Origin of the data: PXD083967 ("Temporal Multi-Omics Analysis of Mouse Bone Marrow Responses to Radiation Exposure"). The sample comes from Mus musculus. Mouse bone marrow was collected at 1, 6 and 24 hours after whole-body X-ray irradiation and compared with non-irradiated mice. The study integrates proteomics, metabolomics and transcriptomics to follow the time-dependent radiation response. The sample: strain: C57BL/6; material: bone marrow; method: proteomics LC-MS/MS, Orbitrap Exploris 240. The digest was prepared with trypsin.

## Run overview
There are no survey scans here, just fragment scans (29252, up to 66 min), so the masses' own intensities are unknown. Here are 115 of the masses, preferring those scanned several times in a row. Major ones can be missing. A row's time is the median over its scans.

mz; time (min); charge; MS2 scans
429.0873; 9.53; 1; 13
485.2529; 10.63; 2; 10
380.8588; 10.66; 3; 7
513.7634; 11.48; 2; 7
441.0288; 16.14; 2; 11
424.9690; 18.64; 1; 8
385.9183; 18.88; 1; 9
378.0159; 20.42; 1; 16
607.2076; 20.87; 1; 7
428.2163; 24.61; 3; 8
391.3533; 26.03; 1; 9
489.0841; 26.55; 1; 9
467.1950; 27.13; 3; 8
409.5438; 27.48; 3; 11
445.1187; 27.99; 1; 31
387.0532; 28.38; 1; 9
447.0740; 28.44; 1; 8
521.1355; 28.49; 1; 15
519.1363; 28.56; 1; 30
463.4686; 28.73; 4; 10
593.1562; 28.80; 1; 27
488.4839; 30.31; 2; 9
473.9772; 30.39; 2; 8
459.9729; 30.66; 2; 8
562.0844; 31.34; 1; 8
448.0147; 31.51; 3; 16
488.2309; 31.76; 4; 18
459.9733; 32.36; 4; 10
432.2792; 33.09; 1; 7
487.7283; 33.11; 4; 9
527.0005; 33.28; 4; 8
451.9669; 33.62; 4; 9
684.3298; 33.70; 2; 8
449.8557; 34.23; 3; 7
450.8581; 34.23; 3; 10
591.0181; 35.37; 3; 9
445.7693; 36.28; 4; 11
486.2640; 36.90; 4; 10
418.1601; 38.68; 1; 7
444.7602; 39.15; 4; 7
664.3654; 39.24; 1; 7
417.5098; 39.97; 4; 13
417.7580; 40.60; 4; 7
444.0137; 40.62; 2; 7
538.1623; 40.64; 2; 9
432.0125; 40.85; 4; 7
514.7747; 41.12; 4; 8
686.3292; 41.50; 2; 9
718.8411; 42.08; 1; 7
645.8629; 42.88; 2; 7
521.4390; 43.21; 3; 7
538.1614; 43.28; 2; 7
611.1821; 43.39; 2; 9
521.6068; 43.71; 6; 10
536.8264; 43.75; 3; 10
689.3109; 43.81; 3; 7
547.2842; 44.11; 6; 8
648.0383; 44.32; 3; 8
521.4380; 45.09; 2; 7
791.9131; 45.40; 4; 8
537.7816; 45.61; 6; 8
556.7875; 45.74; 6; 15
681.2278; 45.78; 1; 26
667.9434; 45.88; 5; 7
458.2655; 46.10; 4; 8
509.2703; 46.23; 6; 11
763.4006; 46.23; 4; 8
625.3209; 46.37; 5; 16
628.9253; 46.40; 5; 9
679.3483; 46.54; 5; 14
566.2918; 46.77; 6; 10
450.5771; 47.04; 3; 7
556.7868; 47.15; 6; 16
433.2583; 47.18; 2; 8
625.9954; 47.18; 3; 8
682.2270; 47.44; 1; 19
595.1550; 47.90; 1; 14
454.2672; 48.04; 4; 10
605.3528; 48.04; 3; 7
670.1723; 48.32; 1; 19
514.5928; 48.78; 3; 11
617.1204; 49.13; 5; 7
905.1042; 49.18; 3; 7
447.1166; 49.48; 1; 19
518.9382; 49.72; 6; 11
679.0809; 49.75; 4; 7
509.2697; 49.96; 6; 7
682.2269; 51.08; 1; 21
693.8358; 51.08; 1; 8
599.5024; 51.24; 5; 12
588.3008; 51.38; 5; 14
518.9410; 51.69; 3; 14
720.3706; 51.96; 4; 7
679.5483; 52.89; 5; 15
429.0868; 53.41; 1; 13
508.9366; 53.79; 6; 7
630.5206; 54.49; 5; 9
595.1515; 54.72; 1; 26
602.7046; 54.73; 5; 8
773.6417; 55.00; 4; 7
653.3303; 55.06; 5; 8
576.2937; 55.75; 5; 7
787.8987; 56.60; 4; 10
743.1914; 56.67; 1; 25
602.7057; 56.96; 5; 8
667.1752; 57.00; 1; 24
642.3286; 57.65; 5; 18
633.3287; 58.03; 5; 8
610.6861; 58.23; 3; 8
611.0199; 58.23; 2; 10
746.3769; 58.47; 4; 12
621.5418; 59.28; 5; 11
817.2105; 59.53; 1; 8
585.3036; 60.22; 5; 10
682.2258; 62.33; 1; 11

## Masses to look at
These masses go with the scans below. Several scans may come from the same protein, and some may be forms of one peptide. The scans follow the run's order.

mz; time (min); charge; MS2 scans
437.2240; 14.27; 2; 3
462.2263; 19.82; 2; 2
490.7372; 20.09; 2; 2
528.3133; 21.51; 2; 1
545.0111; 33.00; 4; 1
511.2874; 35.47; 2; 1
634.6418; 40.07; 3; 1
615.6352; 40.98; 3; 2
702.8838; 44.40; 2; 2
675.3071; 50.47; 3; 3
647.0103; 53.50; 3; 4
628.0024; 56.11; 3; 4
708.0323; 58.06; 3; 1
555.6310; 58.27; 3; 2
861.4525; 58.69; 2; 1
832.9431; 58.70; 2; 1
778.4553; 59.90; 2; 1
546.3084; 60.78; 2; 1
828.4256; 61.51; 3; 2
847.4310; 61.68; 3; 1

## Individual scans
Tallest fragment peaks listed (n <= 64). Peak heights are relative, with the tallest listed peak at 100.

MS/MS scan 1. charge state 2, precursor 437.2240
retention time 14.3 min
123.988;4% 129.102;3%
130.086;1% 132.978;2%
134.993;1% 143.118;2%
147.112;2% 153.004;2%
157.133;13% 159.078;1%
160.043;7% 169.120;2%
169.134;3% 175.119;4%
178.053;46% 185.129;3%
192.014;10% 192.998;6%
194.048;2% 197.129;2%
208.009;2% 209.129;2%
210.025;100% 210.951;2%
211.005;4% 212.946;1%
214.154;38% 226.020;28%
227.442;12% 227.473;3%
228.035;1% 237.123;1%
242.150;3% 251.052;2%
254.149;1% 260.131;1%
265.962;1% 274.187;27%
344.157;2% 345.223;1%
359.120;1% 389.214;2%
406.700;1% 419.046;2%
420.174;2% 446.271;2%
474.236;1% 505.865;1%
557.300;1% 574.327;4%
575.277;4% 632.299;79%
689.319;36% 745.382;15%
Ranked matches: {"ALGGE(cam)DVR": "65%", "(cam)-ALGGEDVR": "5%", "other": "30%"}
Ion assignments, assuming the first: 175.119 y1, 274.187 y2, 389.214 y3, 575.277 y4, 632.299 y5, 689.319 y6, 185.129 b2, 242.150 b3, 157.133 a2, 214.154 a3, 359.120 int(GE(cam)D)

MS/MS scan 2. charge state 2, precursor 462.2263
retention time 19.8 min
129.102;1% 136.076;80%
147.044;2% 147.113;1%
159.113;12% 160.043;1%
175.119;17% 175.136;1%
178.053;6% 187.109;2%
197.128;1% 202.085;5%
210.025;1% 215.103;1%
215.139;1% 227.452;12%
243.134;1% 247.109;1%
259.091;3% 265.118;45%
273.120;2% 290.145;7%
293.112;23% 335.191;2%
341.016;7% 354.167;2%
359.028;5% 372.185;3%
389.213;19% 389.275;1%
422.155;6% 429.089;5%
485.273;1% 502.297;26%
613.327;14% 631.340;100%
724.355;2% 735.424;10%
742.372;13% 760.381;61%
Ranked matches: {"YEEIVDR": "99%"}
Ion assignments: 175.119 y1, 290.145 y2, 389.213 y3, 502.297 y4, 631.340 y5, 760.381 y6, 293.112 b2, 422.155 b3, 273.120 y2-NH3, 372.185 y3-NH3, 485.273 y4-NH3, 613.327 y5-H2O, 742.372 y6-H2O, 265.118 a2, 187.109 int(VD-CO), 215.103 int(VD), 215.139 int(EI-CO), 243.134 int(EI), 259.091 int(EE), 136.076 imm Y

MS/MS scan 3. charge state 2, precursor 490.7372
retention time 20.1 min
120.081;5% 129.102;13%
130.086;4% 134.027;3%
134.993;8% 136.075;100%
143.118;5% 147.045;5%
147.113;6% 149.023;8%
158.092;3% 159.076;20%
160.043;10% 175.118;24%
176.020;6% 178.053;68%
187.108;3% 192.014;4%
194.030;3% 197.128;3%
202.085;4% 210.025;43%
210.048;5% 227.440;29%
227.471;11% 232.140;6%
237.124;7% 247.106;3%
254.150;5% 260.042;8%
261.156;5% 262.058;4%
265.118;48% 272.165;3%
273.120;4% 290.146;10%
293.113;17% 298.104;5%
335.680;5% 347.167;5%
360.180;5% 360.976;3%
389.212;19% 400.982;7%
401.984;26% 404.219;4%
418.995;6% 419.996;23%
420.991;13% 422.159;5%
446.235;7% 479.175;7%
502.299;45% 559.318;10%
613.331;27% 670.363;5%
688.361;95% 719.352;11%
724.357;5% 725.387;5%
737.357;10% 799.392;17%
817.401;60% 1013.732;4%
Relative to scan 2, this peptide measures about 57.02 Da heavier. Recurring here: that scan's b2, y1, y2, y3 and y4. Moved by the same mass: that scan's b3 to 479.175, y5 to 688.361, y6 to 817.401.
Ranked matches: {"YEE(cam)IVDR": "75%", "other": "25%"}
Ion assignments: 175.118 y1, 290.146 y2, 389.212 y3, 502.299 y4, 688.361 y5, 817.401 y6, 293.113 b2, 479.175 b3, 158.092 y1-NH3, 273.120 y2-NH3, 335.680 y5-H2O(2+), 799.392 y6-H2O, 265.118 a2, 136.075 imm Y

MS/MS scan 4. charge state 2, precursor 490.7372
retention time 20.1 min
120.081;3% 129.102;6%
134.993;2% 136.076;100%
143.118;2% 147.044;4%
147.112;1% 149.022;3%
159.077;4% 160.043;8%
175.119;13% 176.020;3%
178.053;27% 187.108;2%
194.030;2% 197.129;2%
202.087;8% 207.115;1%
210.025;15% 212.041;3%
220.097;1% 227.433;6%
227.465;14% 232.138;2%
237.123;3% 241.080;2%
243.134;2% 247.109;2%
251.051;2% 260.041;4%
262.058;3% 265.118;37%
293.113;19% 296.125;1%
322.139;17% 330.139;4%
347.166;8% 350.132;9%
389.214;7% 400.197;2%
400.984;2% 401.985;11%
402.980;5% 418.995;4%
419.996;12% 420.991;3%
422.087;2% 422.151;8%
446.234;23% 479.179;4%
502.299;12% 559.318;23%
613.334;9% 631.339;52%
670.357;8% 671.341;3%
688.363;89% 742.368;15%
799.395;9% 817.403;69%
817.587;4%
Against scan 2, the neutral mass is about 57.02 Da heavier. Recurring here: that scan's b2, b3 and y1. Shifted by that mass: that scan's y2 to 347.166, y3 to 446.234, y4 to 559.318, y5 to 688.363, y6 to 817.403.
Ranked matches: {"YEEIVD(cam)R": "75%", "other": "25%"}
Ion assignments: 175.119 y1, 347.166 y2, 446.234 y3, 559.318 y4, 688.363 y5, 817.403 y6, 293.113 b2, 422.151 b3, 330.139 y2-NH3, 670.357 y5-H2O, 671.341 y5-NH3, 799.395 y6-H2O, 400.197 y6-H2O(2+), 265.118 a2, 243.134 int(EI), 136.076 imm Y

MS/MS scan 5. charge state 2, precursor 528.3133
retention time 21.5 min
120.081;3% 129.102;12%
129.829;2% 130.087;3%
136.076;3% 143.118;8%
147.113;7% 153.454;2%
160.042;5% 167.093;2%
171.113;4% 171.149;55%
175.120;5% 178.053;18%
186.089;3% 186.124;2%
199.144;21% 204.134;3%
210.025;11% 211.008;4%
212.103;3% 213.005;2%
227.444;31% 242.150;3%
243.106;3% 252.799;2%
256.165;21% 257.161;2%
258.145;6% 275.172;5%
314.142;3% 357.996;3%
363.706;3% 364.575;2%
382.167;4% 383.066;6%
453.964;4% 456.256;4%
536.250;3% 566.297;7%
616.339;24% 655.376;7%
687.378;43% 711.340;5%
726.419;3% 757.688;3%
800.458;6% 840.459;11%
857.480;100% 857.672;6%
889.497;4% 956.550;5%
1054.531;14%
Ranked matches: {"VVGLAGNAVQK": "99%"}
Ion assignments: 147.113 y1, 275.172 y2, 616.339 y6, 687.378 y7, 800.458 y8, 857.480 y9, 956.550 y10, 199.144 b2, 256.165 b3, 129.102 y1-H2O, 130.087 y1-NH3, 257.161 y2-H2O, 258.145 y2-NH3, 840.459 y9-NH3, 171.149 a2, 143.118 int(GL-CO), 171.113 int(GL), 242.150 int(GLA), 243.106 int(AGN)

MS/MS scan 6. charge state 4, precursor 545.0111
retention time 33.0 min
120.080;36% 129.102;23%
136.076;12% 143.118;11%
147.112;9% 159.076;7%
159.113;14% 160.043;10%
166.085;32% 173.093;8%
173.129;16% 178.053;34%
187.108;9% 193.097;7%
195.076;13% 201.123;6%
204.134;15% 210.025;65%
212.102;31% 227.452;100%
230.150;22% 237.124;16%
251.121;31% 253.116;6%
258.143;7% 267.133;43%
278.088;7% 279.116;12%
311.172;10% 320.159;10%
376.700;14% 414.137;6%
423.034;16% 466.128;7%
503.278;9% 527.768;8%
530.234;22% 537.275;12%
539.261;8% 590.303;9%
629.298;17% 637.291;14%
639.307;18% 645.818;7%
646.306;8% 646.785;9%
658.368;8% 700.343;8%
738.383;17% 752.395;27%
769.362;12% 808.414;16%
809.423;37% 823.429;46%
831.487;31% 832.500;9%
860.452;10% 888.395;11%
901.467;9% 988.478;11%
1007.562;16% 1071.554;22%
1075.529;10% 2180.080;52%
Ranked matches: {"HTFSGVASVESSSGE(cam)AFHVGK": "70%", "other": "30%"}
Ion assignments: 147.112 y1, 204.134 y2, 658.368 y6, 901.467 y8, 988.478 y9, 1075.529 y10, 646.306 y12(2+), 530.234 b5, 629.298 b6, 700.343 b7, 129.102 y1-H2O, 187.108 y2-NH3, 637.291 y12-H2O(2+), 769.362 b8-H2O, 120.080 imm F

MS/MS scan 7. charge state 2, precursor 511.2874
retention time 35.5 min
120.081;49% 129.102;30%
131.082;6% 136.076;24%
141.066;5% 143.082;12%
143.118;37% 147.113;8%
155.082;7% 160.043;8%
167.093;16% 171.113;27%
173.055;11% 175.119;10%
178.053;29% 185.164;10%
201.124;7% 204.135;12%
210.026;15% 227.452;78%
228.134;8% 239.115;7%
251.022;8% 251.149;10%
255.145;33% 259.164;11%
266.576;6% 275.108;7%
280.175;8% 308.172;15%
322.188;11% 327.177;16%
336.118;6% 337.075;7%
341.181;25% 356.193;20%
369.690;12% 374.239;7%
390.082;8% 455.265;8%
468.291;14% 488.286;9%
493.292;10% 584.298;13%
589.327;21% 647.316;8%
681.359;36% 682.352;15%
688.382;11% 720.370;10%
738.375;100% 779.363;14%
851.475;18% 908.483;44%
Ranked matches: {"LGLGPEVTHV": "99%"}
Ion assignments: 255.145 y2, 356.193 y3, 455.265 y4, 584.298 y5, 681.359 y6, 341.181 y6(2+), 738.375 y7, 369.690 y7(2+), 851.475 y8, 908.483 y9, 171.113 b2, 720.370 y7-H2O, 143.118 a2, 228.134 int(GLG)

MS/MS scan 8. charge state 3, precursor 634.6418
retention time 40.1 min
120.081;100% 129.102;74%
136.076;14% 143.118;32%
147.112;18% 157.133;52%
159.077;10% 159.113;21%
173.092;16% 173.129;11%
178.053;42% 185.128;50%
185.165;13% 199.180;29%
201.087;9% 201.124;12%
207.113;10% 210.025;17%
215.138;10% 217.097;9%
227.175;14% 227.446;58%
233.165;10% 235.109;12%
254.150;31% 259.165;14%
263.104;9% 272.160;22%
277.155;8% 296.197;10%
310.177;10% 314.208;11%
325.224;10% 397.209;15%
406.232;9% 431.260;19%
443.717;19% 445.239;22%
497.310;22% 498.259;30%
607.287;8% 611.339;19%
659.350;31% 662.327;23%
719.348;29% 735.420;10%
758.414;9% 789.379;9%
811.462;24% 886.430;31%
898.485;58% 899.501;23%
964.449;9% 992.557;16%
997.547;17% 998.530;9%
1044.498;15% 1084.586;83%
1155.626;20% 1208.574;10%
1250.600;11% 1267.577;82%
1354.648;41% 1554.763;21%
Ranked matches: {"EAFSLFDKD(cam)GDGTITTK": "15%", "EAFSLFDKDGD(cam)GTITTK": "15%", "other": "70%"}
Ion assignments, assuming the first: 147.112 y1, 964.449 y9, 1354.648 y12, 1554.763 y14, 201.087 b2, 129.102 y1-H2O, 173.092 a2, 120.081 imm F

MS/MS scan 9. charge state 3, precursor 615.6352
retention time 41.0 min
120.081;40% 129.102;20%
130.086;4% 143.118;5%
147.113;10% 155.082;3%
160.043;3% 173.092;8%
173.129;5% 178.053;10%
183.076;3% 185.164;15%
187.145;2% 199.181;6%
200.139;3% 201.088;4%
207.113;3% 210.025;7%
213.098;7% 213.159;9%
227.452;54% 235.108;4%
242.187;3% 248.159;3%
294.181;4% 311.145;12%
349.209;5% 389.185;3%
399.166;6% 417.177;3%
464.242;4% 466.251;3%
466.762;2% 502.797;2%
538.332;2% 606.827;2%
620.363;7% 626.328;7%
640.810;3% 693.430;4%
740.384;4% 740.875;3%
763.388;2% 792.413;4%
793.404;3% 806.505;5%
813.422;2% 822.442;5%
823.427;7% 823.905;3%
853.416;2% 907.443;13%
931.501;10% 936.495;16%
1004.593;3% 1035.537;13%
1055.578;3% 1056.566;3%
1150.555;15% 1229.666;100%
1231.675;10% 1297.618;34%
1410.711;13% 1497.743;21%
Ranked matches: {"EAFSLFDKDGDGTITTK": "99%"}
Ion assignments: 147.113 y1, 248.159 y2, 349.209 y3, 620.363 y6, 792.413 y8, 907.443 y9, 1035.537 y10, 1150.555 y11, 1297.618 y12, 1410.711 y13, 1497.743 y14, 201.088 b2, 129.102 y1-H2O, 130.086 y1-NH3, 640.810 y12-NH3(2+), 740.384 y14-H2O(2+), 740.875 y14-NH3(2+), 183.076 b2-H2O, 417.177 b4-H2O, 173.092 a2, 120.081 imm F

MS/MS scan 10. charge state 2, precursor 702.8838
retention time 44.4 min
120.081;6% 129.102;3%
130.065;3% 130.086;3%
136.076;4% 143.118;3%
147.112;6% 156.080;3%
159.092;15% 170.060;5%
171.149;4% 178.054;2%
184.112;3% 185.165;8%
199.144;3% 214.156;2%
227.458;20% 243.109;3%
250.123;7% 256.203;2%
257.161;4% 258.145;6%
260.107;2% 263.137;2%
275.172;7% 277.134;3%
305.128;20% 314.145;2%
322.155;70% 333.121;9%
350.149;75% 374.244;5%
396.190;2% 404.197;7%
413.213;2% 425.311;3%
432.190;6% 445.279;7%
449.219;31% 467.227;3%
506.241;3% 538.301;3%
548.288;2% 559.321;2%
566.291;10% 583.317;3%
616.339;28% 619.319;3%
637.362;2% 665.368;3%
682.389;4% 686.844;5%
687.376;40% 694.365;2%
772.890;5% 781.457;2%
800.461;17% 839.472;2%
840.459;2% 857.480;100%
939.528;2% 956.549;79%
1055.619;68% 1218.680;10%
Relative to scan 5, the neutral mass is about 349.14 Da heavier. Shared peaks include scan 5's y1, y2, y6, y7, y8, y9 and y10. Moved by the same mass: that scan's b2 to 548.288 (b4 here).
Ranked matches: {"WYVVGLAGNAVQK": "99%"}
Ion assignments: 147.112 y1, 275.172 y2, 445.279 y4, 559.321 y5, 616.339 y6, 687.376 y7, 800.461 y8, 857.480 y9, 956.549 y10, 1055.619 y11, 1218.680 y12, 350.149 b2, 449.219 b3, 548.288 b4, 129.102 y1-H2O, 130.086 y1-NH3, 257.161 y2-H2O, 258.145 y2-NH3, 840.459 y9-NH3, 939.528 y10-NH3, 322.155 a2, 694.365 prec-NH3(2+), 171.149 int(VV-CO), 199.144 int(VV), 243.109 int(AGN), 263.137 int(YV), 314.145 int(AGNA), 413.213 int(NAVQ), 136.076 imm Y, 159.092 imm W

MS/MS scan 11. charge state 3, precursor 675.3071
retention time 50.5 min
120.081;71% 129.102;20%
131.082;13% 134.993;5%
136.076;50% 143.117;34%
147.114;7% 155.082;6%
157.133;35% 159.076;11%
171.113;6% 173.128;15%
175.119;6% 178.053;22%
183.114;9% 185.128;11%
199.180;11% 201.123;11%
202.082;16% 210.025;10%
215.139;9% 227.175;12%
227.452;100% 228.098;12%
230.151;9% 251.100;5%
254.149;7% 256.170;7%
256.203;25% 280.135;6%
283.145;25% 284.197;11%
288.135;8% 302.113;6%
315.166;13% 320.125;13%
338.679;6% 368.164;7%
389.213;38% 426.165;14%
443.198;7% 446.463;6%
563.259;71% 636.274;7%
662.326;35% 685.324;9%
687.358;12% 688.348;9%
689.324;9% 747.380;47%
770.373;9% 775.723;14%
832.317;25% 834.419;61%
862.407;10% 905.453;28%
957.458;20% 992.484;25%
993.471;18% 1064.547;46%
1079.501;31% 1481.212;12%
Ranked matches: {"YFDSFGDLSSASAIM(ox)GN(deam)PK": "80%", "other": "20%"}
Ion assignments: 147.114 y1, 563.259 y5, 338.679 y6(2+), 747.380 y7, 834.419 y8, 905.453 y9, 992.484 y10, 1079.501 y11, 426.165 b3, 832.317 b7, 129.102 y1-H2O, 283.145 a2, 320.125 int(FGD), 120.081 imm F, 136.076 imm Y

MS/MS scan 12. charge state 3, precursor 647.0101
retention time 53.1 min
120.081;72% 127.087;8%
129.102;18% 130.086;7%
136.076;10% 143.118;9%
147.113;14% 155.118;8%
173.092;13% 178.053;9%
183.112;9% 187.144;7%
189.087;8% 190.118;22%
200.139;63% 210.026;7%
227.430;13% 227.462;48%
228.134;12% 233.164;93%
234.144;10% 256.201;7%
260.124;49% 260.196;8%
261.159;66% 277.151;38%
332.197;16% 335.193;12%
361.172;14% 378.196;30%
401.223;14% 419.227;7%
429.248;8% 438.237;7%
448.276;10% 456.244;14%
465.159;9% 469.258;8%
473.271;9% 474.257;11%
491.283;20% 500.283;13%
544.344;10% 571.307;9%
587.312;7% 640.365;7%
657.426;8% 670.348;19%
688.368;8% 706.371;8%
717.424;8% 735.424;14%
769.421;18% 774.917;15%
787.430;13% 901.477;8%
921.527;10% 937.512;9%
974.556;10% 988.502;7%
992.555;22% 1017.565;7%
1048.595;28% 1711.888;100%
Ranked matches: {"NIYED(cam)AKYDIIGNILK": "35%", "NIYE(cam)DAKYDIIGNILK": "30%", "other": "35%"}
Ion assignments, assuming the first: 147.113 y1, 260.196 y2, 187.144 y3(2+), 544.344 y5, 657.426 y6, 1048.595 y9, 774.917 y13(2+), 1711.888 y14, 228.134 b2, 129.102 y1-H2O, 130.086 y1-NH3, 200.139 a2, 465.159 int(YED(cam)), 136.076 imm Y

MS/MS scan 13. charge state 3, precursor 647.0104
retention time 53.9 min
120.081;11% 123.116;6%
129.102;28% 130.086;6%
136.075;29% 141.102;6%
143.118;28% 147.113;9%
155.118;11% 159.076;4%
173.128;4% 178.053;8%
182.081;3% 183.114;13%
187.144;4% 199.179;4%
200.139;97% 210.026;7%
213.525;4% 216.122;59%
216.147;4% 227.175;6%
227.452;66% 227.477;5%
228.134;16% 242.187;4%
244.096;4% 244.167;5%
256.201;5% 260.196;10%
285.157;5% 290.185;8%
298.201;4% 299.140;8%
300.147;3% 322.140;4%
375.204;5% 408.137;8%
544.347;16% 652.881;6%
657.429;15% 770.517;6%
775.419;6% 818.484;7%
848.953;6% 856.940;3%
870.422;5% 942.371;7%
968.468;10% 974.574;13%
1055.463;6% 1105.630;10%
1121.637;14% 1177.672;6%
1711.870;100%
Ranked matches: {"NIYEDAKYD(cam)IIGNILK": "70%", "other": "30%"}
Ion assignments: 147.113 y1, 260.196 y2, 187.144 y3(2+), 244.167 y4(2+), 544.347 y5, 657.429 y6, 770.517 y7, 1105.630 y9, 652.881 y11(2+), 1711.870 y14, 228.134 b2, 129.102 y1-H2O, 130.086 y1-NH3, 242.187 y2-H2O, 200.139 a2, 199.179 int(II-CO), 227.175 int(II), 285.157 int(IGN), 136.075 imm Y

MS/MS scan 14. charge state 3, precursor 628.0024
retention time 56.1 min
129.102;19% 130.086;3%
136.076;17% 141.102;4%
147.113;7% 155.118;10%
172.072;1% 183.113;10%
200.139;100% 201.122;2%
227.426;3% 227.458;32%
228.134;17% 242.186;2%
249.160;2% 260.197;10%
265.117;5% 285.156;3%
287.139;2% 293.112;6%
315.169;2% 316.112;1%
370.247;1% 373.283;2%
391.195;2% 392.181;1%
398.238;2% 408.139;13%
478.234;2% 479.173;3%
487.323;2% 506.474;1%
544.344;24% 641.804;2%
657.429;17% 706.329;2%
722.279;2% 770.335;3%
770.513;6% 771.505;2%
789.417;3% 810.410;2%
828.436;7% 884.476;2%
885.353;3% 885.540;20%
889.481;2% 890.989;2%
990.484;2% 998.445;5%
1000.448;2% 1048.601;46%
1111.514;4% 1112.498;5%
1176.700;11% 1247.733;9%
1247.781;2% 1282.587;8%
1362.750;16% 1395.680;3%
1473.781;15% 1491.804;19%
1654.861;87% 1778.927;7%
Ranked matches: {"NIYEDAKYDIIGNILK": "99%"}
Ion assignments: 147.113 y1, 260.197 y2, 373.283 y3, 487.323 y4, 544.344 y5, 657.429 y6, 770.513 y7, 885.540 y8, 1048.601 y9, 1176.700 y10, 1247.733 y11, 1362.750 y12, 1491.804 y13, 1654.861 y14, 884.476 y15(2+), 228.134 b2, 391.195 b3, 1112.498 b9, 1395.680 b12, 129.102 y1-H2O, 130.086 y1-NH3, 242.186 y2-H2O, 1473.781 y13-H2O, 200.139 a2, 172.072 int(GN), 265.117 int(YE-CO), 285.156 int(IGN), 293.112 int(YE), 316.112 int(EDA), 392.181 int(YDI), 398.238 int(IIGN), 408.139 int(YED), 479.173 int(YEDA), 136.076 imm Y

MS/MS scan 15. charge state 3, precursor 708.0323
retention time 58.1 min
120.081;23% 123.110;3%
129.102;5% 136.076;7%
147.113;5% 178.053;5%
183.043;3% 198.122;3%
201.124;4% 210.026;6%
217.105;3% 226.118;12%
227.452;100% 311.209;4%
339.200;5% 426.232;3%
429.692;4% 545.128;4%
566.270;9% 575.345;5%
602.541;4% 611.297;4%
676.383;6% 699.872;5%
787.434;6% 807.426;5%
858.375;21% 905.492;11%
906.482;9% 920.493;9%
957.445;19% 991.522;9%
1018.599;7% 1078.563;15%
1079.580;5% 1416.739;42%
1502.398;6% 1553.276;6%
Ranked matches: {"(cam)-GHSNIYEVFLTQTVDTLK": "25%", "GH(cam)SNIYEVFLTQTVDTLK": "10%", "other": "65%"}
Ion assignments, assuming the first: 147.113 y1, 575.345 y5, 676.383 y6, 905.492 y8, 566.270 b5, 858.375 b7, 429.692 b7(2+), 957.445 b8, 129.102 y1-H2O, 120.081 imm F, 136.076 imm Y

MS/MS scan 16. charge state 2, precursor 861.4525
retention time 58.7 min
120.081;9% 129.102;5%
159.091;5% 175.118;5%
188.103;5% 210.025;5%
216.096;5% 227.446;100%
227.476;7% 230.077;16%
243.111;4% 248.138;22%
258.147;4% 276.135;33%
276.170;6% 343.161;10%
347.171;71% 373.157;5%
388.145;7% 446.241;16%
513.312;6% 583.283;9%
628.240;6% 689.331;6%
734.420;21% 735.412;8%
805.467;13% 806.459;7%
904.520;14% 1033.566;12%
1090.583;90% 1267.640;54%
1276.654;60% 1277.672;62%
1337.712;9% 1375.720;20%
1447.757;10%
Ranked matches: {"(cam)-AFAVWGEVAPLTFTR": "70%", "other": "30%"}
Ion assignments: 175.118 y1, 276.170 y2, 734.420 y6, 805.467 y7, 904.520 y8, 1033.566 y9, 1090.583 y10, 1276.654 y11, 1375.720 y12, 276.135 b2, 347.171 b3, 446.241 b4, 689.331 b6, 248.138 a2, 120.081 imm F, 159.091 imm W

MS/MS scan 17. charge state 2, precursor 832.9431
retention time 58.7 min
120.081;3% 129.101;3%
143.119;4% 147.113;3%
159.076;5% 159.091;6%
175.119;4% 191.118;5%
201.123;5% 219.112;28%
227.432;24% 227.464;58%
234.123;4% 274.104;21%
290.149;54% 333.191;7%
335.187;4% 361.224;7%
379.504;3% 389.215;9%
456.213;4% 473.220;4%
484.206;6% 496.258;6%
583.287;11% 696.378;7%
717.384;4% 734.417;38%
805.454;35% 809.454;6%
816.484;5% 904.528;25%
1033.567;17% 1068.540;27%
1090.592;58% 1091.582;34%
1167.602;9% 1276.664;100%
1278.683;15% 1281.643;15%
Ranked matches: {"AFAVWGEVAPLTFTR": "99%"}
Ion assignments: 175.119 y1, 734.417 y6, 805.454 y7, 904.528 y8, 1033.567 y9, 1090.592 y10, 1276.664 y11, 219.112 b2, 290.149 b3, 389.215 b4, 191.118 a2, 361.224 a4, 120.081 imm F, 159.091 imm W

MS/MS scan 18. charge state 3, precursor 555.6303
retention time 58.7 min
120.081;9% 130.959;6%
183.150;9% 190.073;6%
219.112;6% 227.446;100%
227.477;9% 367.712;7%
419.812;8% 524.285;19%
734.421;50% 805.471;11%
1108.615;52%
The same neutral mass as scan 17, in a different charge state and at about the same time. Recurring here: that scan's b2, y6 and y7.
Ranked matches: {"AFAVWGEVAPLTFTR": "90%"}
Ion assignments: 524.285 y4, 734.421 y6, 367.712 y6(2+), 805.471 y7, 219.112 b2, 120.081 imm F

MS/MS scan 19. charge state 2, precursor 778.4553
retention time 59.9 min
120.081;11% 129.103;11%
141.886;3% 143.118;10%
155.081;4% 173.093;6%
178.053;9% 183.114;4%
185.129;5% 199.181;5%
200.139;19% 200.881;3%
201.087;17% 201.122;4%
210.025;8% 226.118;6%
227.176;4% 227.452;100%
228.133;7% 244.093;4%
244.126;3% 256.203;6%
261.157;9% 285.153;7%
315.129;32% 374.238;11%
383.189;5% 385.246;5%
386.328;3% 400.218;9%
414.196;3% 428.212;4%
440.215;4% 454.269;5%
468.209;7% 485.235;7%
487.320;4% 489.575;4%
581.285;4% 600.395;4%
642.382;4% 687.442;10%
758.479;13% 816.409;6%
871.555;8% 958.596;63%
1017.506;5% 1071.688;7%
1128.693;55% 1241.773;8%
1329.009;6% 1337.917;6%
Ranked matches: {"AENLGISLASLLLNK": "99%"}
Ion assignments: 261.157 y2, 374.238 y3, 487.320 y4, 687.442 y6, 758.479 y7, 871.555 y8, 958.596 y9, 1071.688 y10, 1128.693 y11, 1241.773 y12, 201.087 b2, 315.129 b3, 428.212 b4, 485.235 b5, 129.103 y1-H2O, 244.126 y2-NH3, 468.209 b5-NH3, 581.285 b6-NH3, 173.093 a2, 400.218 a4, 183.114 int(IS-H2O), 185.129 int(LA), 199.181 int(LL-CO), 200.139 int(NL-CO), 201.122 int(IS), 227.176 int(LL), 228.133 int(NL), 244.093 int(EN), 285.153 int(NLG), 385.246 int(ISLA), 414.196 int(ENLG)

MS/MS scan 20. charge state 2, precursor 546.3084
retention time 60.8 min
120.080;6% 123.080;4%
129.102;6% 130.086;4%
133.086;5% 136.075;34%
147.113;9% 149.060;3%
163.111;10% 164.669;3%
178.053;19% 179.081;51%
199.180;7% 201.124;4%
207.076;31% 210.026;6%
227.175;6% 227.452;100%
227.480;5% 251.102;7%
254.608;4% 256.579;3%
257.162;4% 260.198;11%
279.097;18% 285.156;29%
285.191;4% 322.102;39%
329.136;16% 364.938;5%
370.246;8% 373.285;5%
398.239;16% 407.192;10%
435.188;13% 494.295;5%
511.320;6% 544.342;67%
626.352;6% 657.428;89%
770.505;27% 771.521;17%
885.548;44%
Relative to scan 14, this peptide measures about 790.38 Da lighter. Shared peaks include scan 14's y1, y2, y3, y5, y6, y7 and y8.
Ranked matches: {"(carb)-YDIIGNILK": "85%", "other": "15%"}
Ion assignments: 147.113 y1, 260.198 y2, 373.285 y3, 544.342 y5, 657.428 y6, 770.505 y7, 885.548 y8, 207.076 b1, 322.102 b2, 435.188 b3, 129.102 y1-H2O, 130.086 y1-NH3, 179.081 a1, 407.192 a3, 199.180 int(II-CO), 227.175 int(II), 285.156 int(IGN), 398.239 int(IIGN), 136.075 imm Y

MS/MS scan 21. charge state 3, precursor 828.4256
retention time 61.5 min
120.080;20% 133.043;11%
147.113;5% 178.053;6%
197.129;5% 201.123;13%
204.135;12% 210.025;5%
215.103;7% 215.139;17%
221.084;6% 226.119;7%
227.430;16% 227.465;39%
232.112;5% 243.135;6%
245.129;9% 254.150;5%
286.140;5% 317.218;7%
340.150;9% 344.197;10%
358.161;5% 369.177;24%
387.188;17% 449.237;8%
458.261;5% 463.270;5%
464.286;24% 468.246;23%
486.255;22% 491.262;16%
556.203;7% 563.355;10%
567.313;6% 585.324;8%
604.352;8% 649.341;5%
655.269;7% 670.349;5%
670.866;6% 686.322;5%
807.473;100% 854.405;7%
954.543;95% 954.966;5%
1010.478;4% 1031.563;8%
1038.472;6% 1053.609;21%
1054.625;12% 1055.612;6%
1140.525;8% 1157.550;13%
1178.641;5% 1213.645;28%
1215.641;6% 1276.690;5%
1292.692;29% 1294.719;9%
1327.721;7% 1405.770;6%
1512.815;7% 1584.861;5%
Ranked matches: {"VDATVVGGNSAGELC(cam)VFPFVFLGK": "99%"}
Ion assignments: 147.113 y1, 204.135 y2, 317.218 y3, 464.286 y4, 563.355 y5, 807.473 y7, 954.543 y8, 1053.609 y9, 1213.645 y10, 215.103 b2, 286.140 b3, 387.188 b4, 486.255 b5, 585.324 b6, 1157.550 b13, 369.177 b4-H2O, 468.246 b5-H2O, 567.313 b6-H2O, 1010.478 b12-H2O, 1140.525 b13-NH3, 458.261 a5, 201.123 int(TV), 215.139 int(EL-CO), 243.135 int(EL), 245.129 int(FP), 344.197 int(VFP), 491.262 int(VFPF), 604.352 int(PFVFL), 120.080 imm F, 133.043 imm C(cam)

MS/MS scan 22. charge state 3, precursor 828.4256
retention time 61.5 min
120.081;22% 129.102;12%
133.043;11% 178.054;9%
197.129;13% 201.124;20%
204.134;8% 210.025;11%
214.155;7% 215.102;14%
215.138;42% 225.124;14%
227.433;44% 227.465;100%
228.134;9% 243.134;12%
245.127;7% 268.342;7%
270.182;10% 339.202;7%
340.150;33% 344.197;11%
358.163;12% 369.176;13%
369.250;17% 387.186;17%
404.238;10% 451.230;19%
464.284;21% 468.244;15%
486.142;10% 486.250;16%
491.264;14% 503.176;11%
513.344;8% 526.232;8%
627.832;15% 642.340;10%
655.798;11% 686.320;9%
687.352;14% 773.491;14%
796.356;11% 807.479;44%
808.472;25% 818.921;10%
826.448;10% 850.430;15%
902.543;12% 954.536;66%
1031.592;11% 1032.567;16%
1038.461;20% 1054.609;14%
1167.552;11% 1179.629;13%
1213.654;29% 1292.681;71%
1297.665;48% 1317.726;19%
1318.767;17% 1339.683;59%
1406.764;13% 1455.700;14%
The same precursor as scan 21 and at about the same time. Recurring here: that scan's b2, b4, b5, y2, y4, y7, y8 and y10.
Ranked matches: {"VDATVVGGNSAGELC(cam)VFPFVFLGK": "90%"}
Ion assignments: 204.134 y2, 464.284 y4, 807.479 y7, 404.238 y7(2+), 954.536 y8, 1213.654 y10, 215.102 b2, 387.186 b4, 486.250 b5, 642.340 b7, 129.102 y1-H2O, 369.176 b4-H2O, 468.244 b5-H2O, 344.197 int(VFP), 491.264 int(VFPF), 120.081 imm F, 133.043 imm C(cam)

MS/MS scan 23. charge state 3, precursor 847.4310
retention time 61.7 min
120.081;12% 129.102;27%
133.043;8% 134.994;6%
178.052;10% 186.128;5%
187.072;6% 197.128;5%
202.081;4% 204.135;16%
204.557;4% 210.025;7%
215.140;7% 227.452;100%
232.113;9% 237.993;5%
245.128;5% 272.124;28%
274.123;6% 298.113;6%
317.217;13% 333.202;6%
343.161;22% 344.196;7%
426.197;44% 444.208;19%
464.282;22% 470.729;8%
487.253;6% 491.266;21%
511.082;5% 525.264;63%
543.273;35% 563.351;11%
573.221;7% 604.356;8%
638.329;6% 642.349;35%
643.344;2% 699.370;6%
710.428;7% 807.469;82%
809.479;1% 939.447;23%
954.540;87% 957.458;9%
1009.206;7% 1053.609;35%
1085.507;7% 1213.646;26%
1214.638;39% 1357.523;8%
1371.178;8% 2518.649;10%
Relative to scan 21, this peptide measures about 57.02 Da heavier. Recurring here: scan 21's y2, y3, y4, y5, y7, y8, y9 and y10. Moved by the same mass: that scan's b2 to 272.124, b3 to 343.161, b4 to 444.208, b5 to 543.273, b6 to 642.349.
Ranked matches: {"(cam)-VDATVVGGNSAGELC(cam)VFPFVFLGK": "70%", "other": "30%"}
Ion assignments: 204.135 y2, 317.217 y3, 464.282 y4, 563.351 y5, 710.428 y6, 807.469 y7, 954.540 y8, 1053.609 y9, 1213.646 y10, 272.124 b2, 343.161 b3, 444.208 b4, 543.273 b5, 642.349 b6, 699.370 b7, 957.458 b10, 1085.507 b12, 426.197 b4-H2O, 525.264 b5-H2O, 939.447 b10-H2O, 129.102 a1, 187.072 int(DA), 202.081 int(NS), 245.128 int(FP), 274.123 int(LC(cam)), 344.196 int(VFP), 491.266 int(VFPF), 120.081 imm F, 133.043 imm C(cam)

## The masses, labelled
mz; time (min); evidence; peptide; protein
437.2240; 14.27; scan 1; ALGGE(cam)DVR (uncertain); AHSG of Bos taurus, a contaminant, if the peptide is right
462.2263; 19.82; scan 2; YEEIVDR; Ngp (or a close relative)
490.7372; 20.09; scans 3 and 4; YEEIVD(cam)R (uncertain); Ngp (or a close relative), if the peptide is right
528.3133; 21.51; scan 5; VVGLAGNAVQK; Lcn2
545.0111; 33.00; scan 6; HTFSGVASVESSSGE(cam)AFHVGK (uncertain); AHSG of Bos taurus, a contaminant, if the peptide is right
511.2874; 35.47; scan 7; LGLGPEVTHV; Mmp9
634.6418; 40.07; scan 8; EAFSLFDKD(cam)GDGTITTK (only a guess); Calm1, if the peptide is right
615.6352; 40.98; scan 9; EAFSLFDKDGDGTITTK; Calm1
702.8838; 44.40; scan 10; WYVVGLAGNAVQK; Lcn2
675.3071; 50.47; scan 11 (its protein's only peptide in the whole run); YFDSFGDLSSASAIM(ox)GN(deam)PK (uncertain); Hbb-b2 (or a close relative), if the peptide is right (rests on one peptide)
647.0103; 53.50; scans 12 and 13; NIYEDAKYD(cam)IIGNILK (uncertain); Ngp, if the peptide is right
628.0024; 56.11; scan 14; NIYEDAKYDIIGNILK; Ngp
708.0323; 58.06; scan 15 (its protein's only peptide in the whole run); (cam)-GHSNIYEVFLTQTVDTLK (only a guess); Isg15, if the peptide is right (rests on one peptide)
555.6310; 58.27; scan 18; AFAVWGEVAPLTFTR; Mmp9
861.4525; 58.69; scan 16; (cam)-AFAVWGEVAPLTFTR (uncertain); Mmp9, if the peptide is right
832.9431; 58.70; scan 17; AFAVWGEVAPLTFTR; Mmp9
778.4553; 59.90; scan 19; AENLGISLASLLLNK; Hmbs
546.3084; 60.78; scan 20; (carb)-YDIIGNILK; Ngp
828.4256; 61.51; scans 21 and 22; VDATVVGGNSAGELC(cam)VFPFVFLGK; Mmp9
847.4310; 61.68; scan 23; (cam)-VDATVVGGNSAGELC(cam)VFPFVFLGK (uncertain); Mmp9, if the peptide is right

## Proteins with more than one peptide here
- Scans 2, 14 and 20: 3 peptides of Neutrophilic granule protein (Ngp, O08692). These scans cover residues 27-33 and 150-165 of its 167 residues. 1 of the peptides could also come from a close relative. Scans 3, 4, 12 and 13 may belong here too.
- Scans 5 and 10: 2 peptides of Neutrophil gelatinase-associated lipocalin (Lcn2, P11672). These scans cover residues 51-63 of its 200 residues.
- Scans 7, 17, 18, 21 and 22: 3 peptides of Matrix metalloproteinase-9 (Mmp9, P41245). These scans cover residues 144-158, 333-356 and 622-631 of its 730 residues. Scans 16 and 23 may belong here too.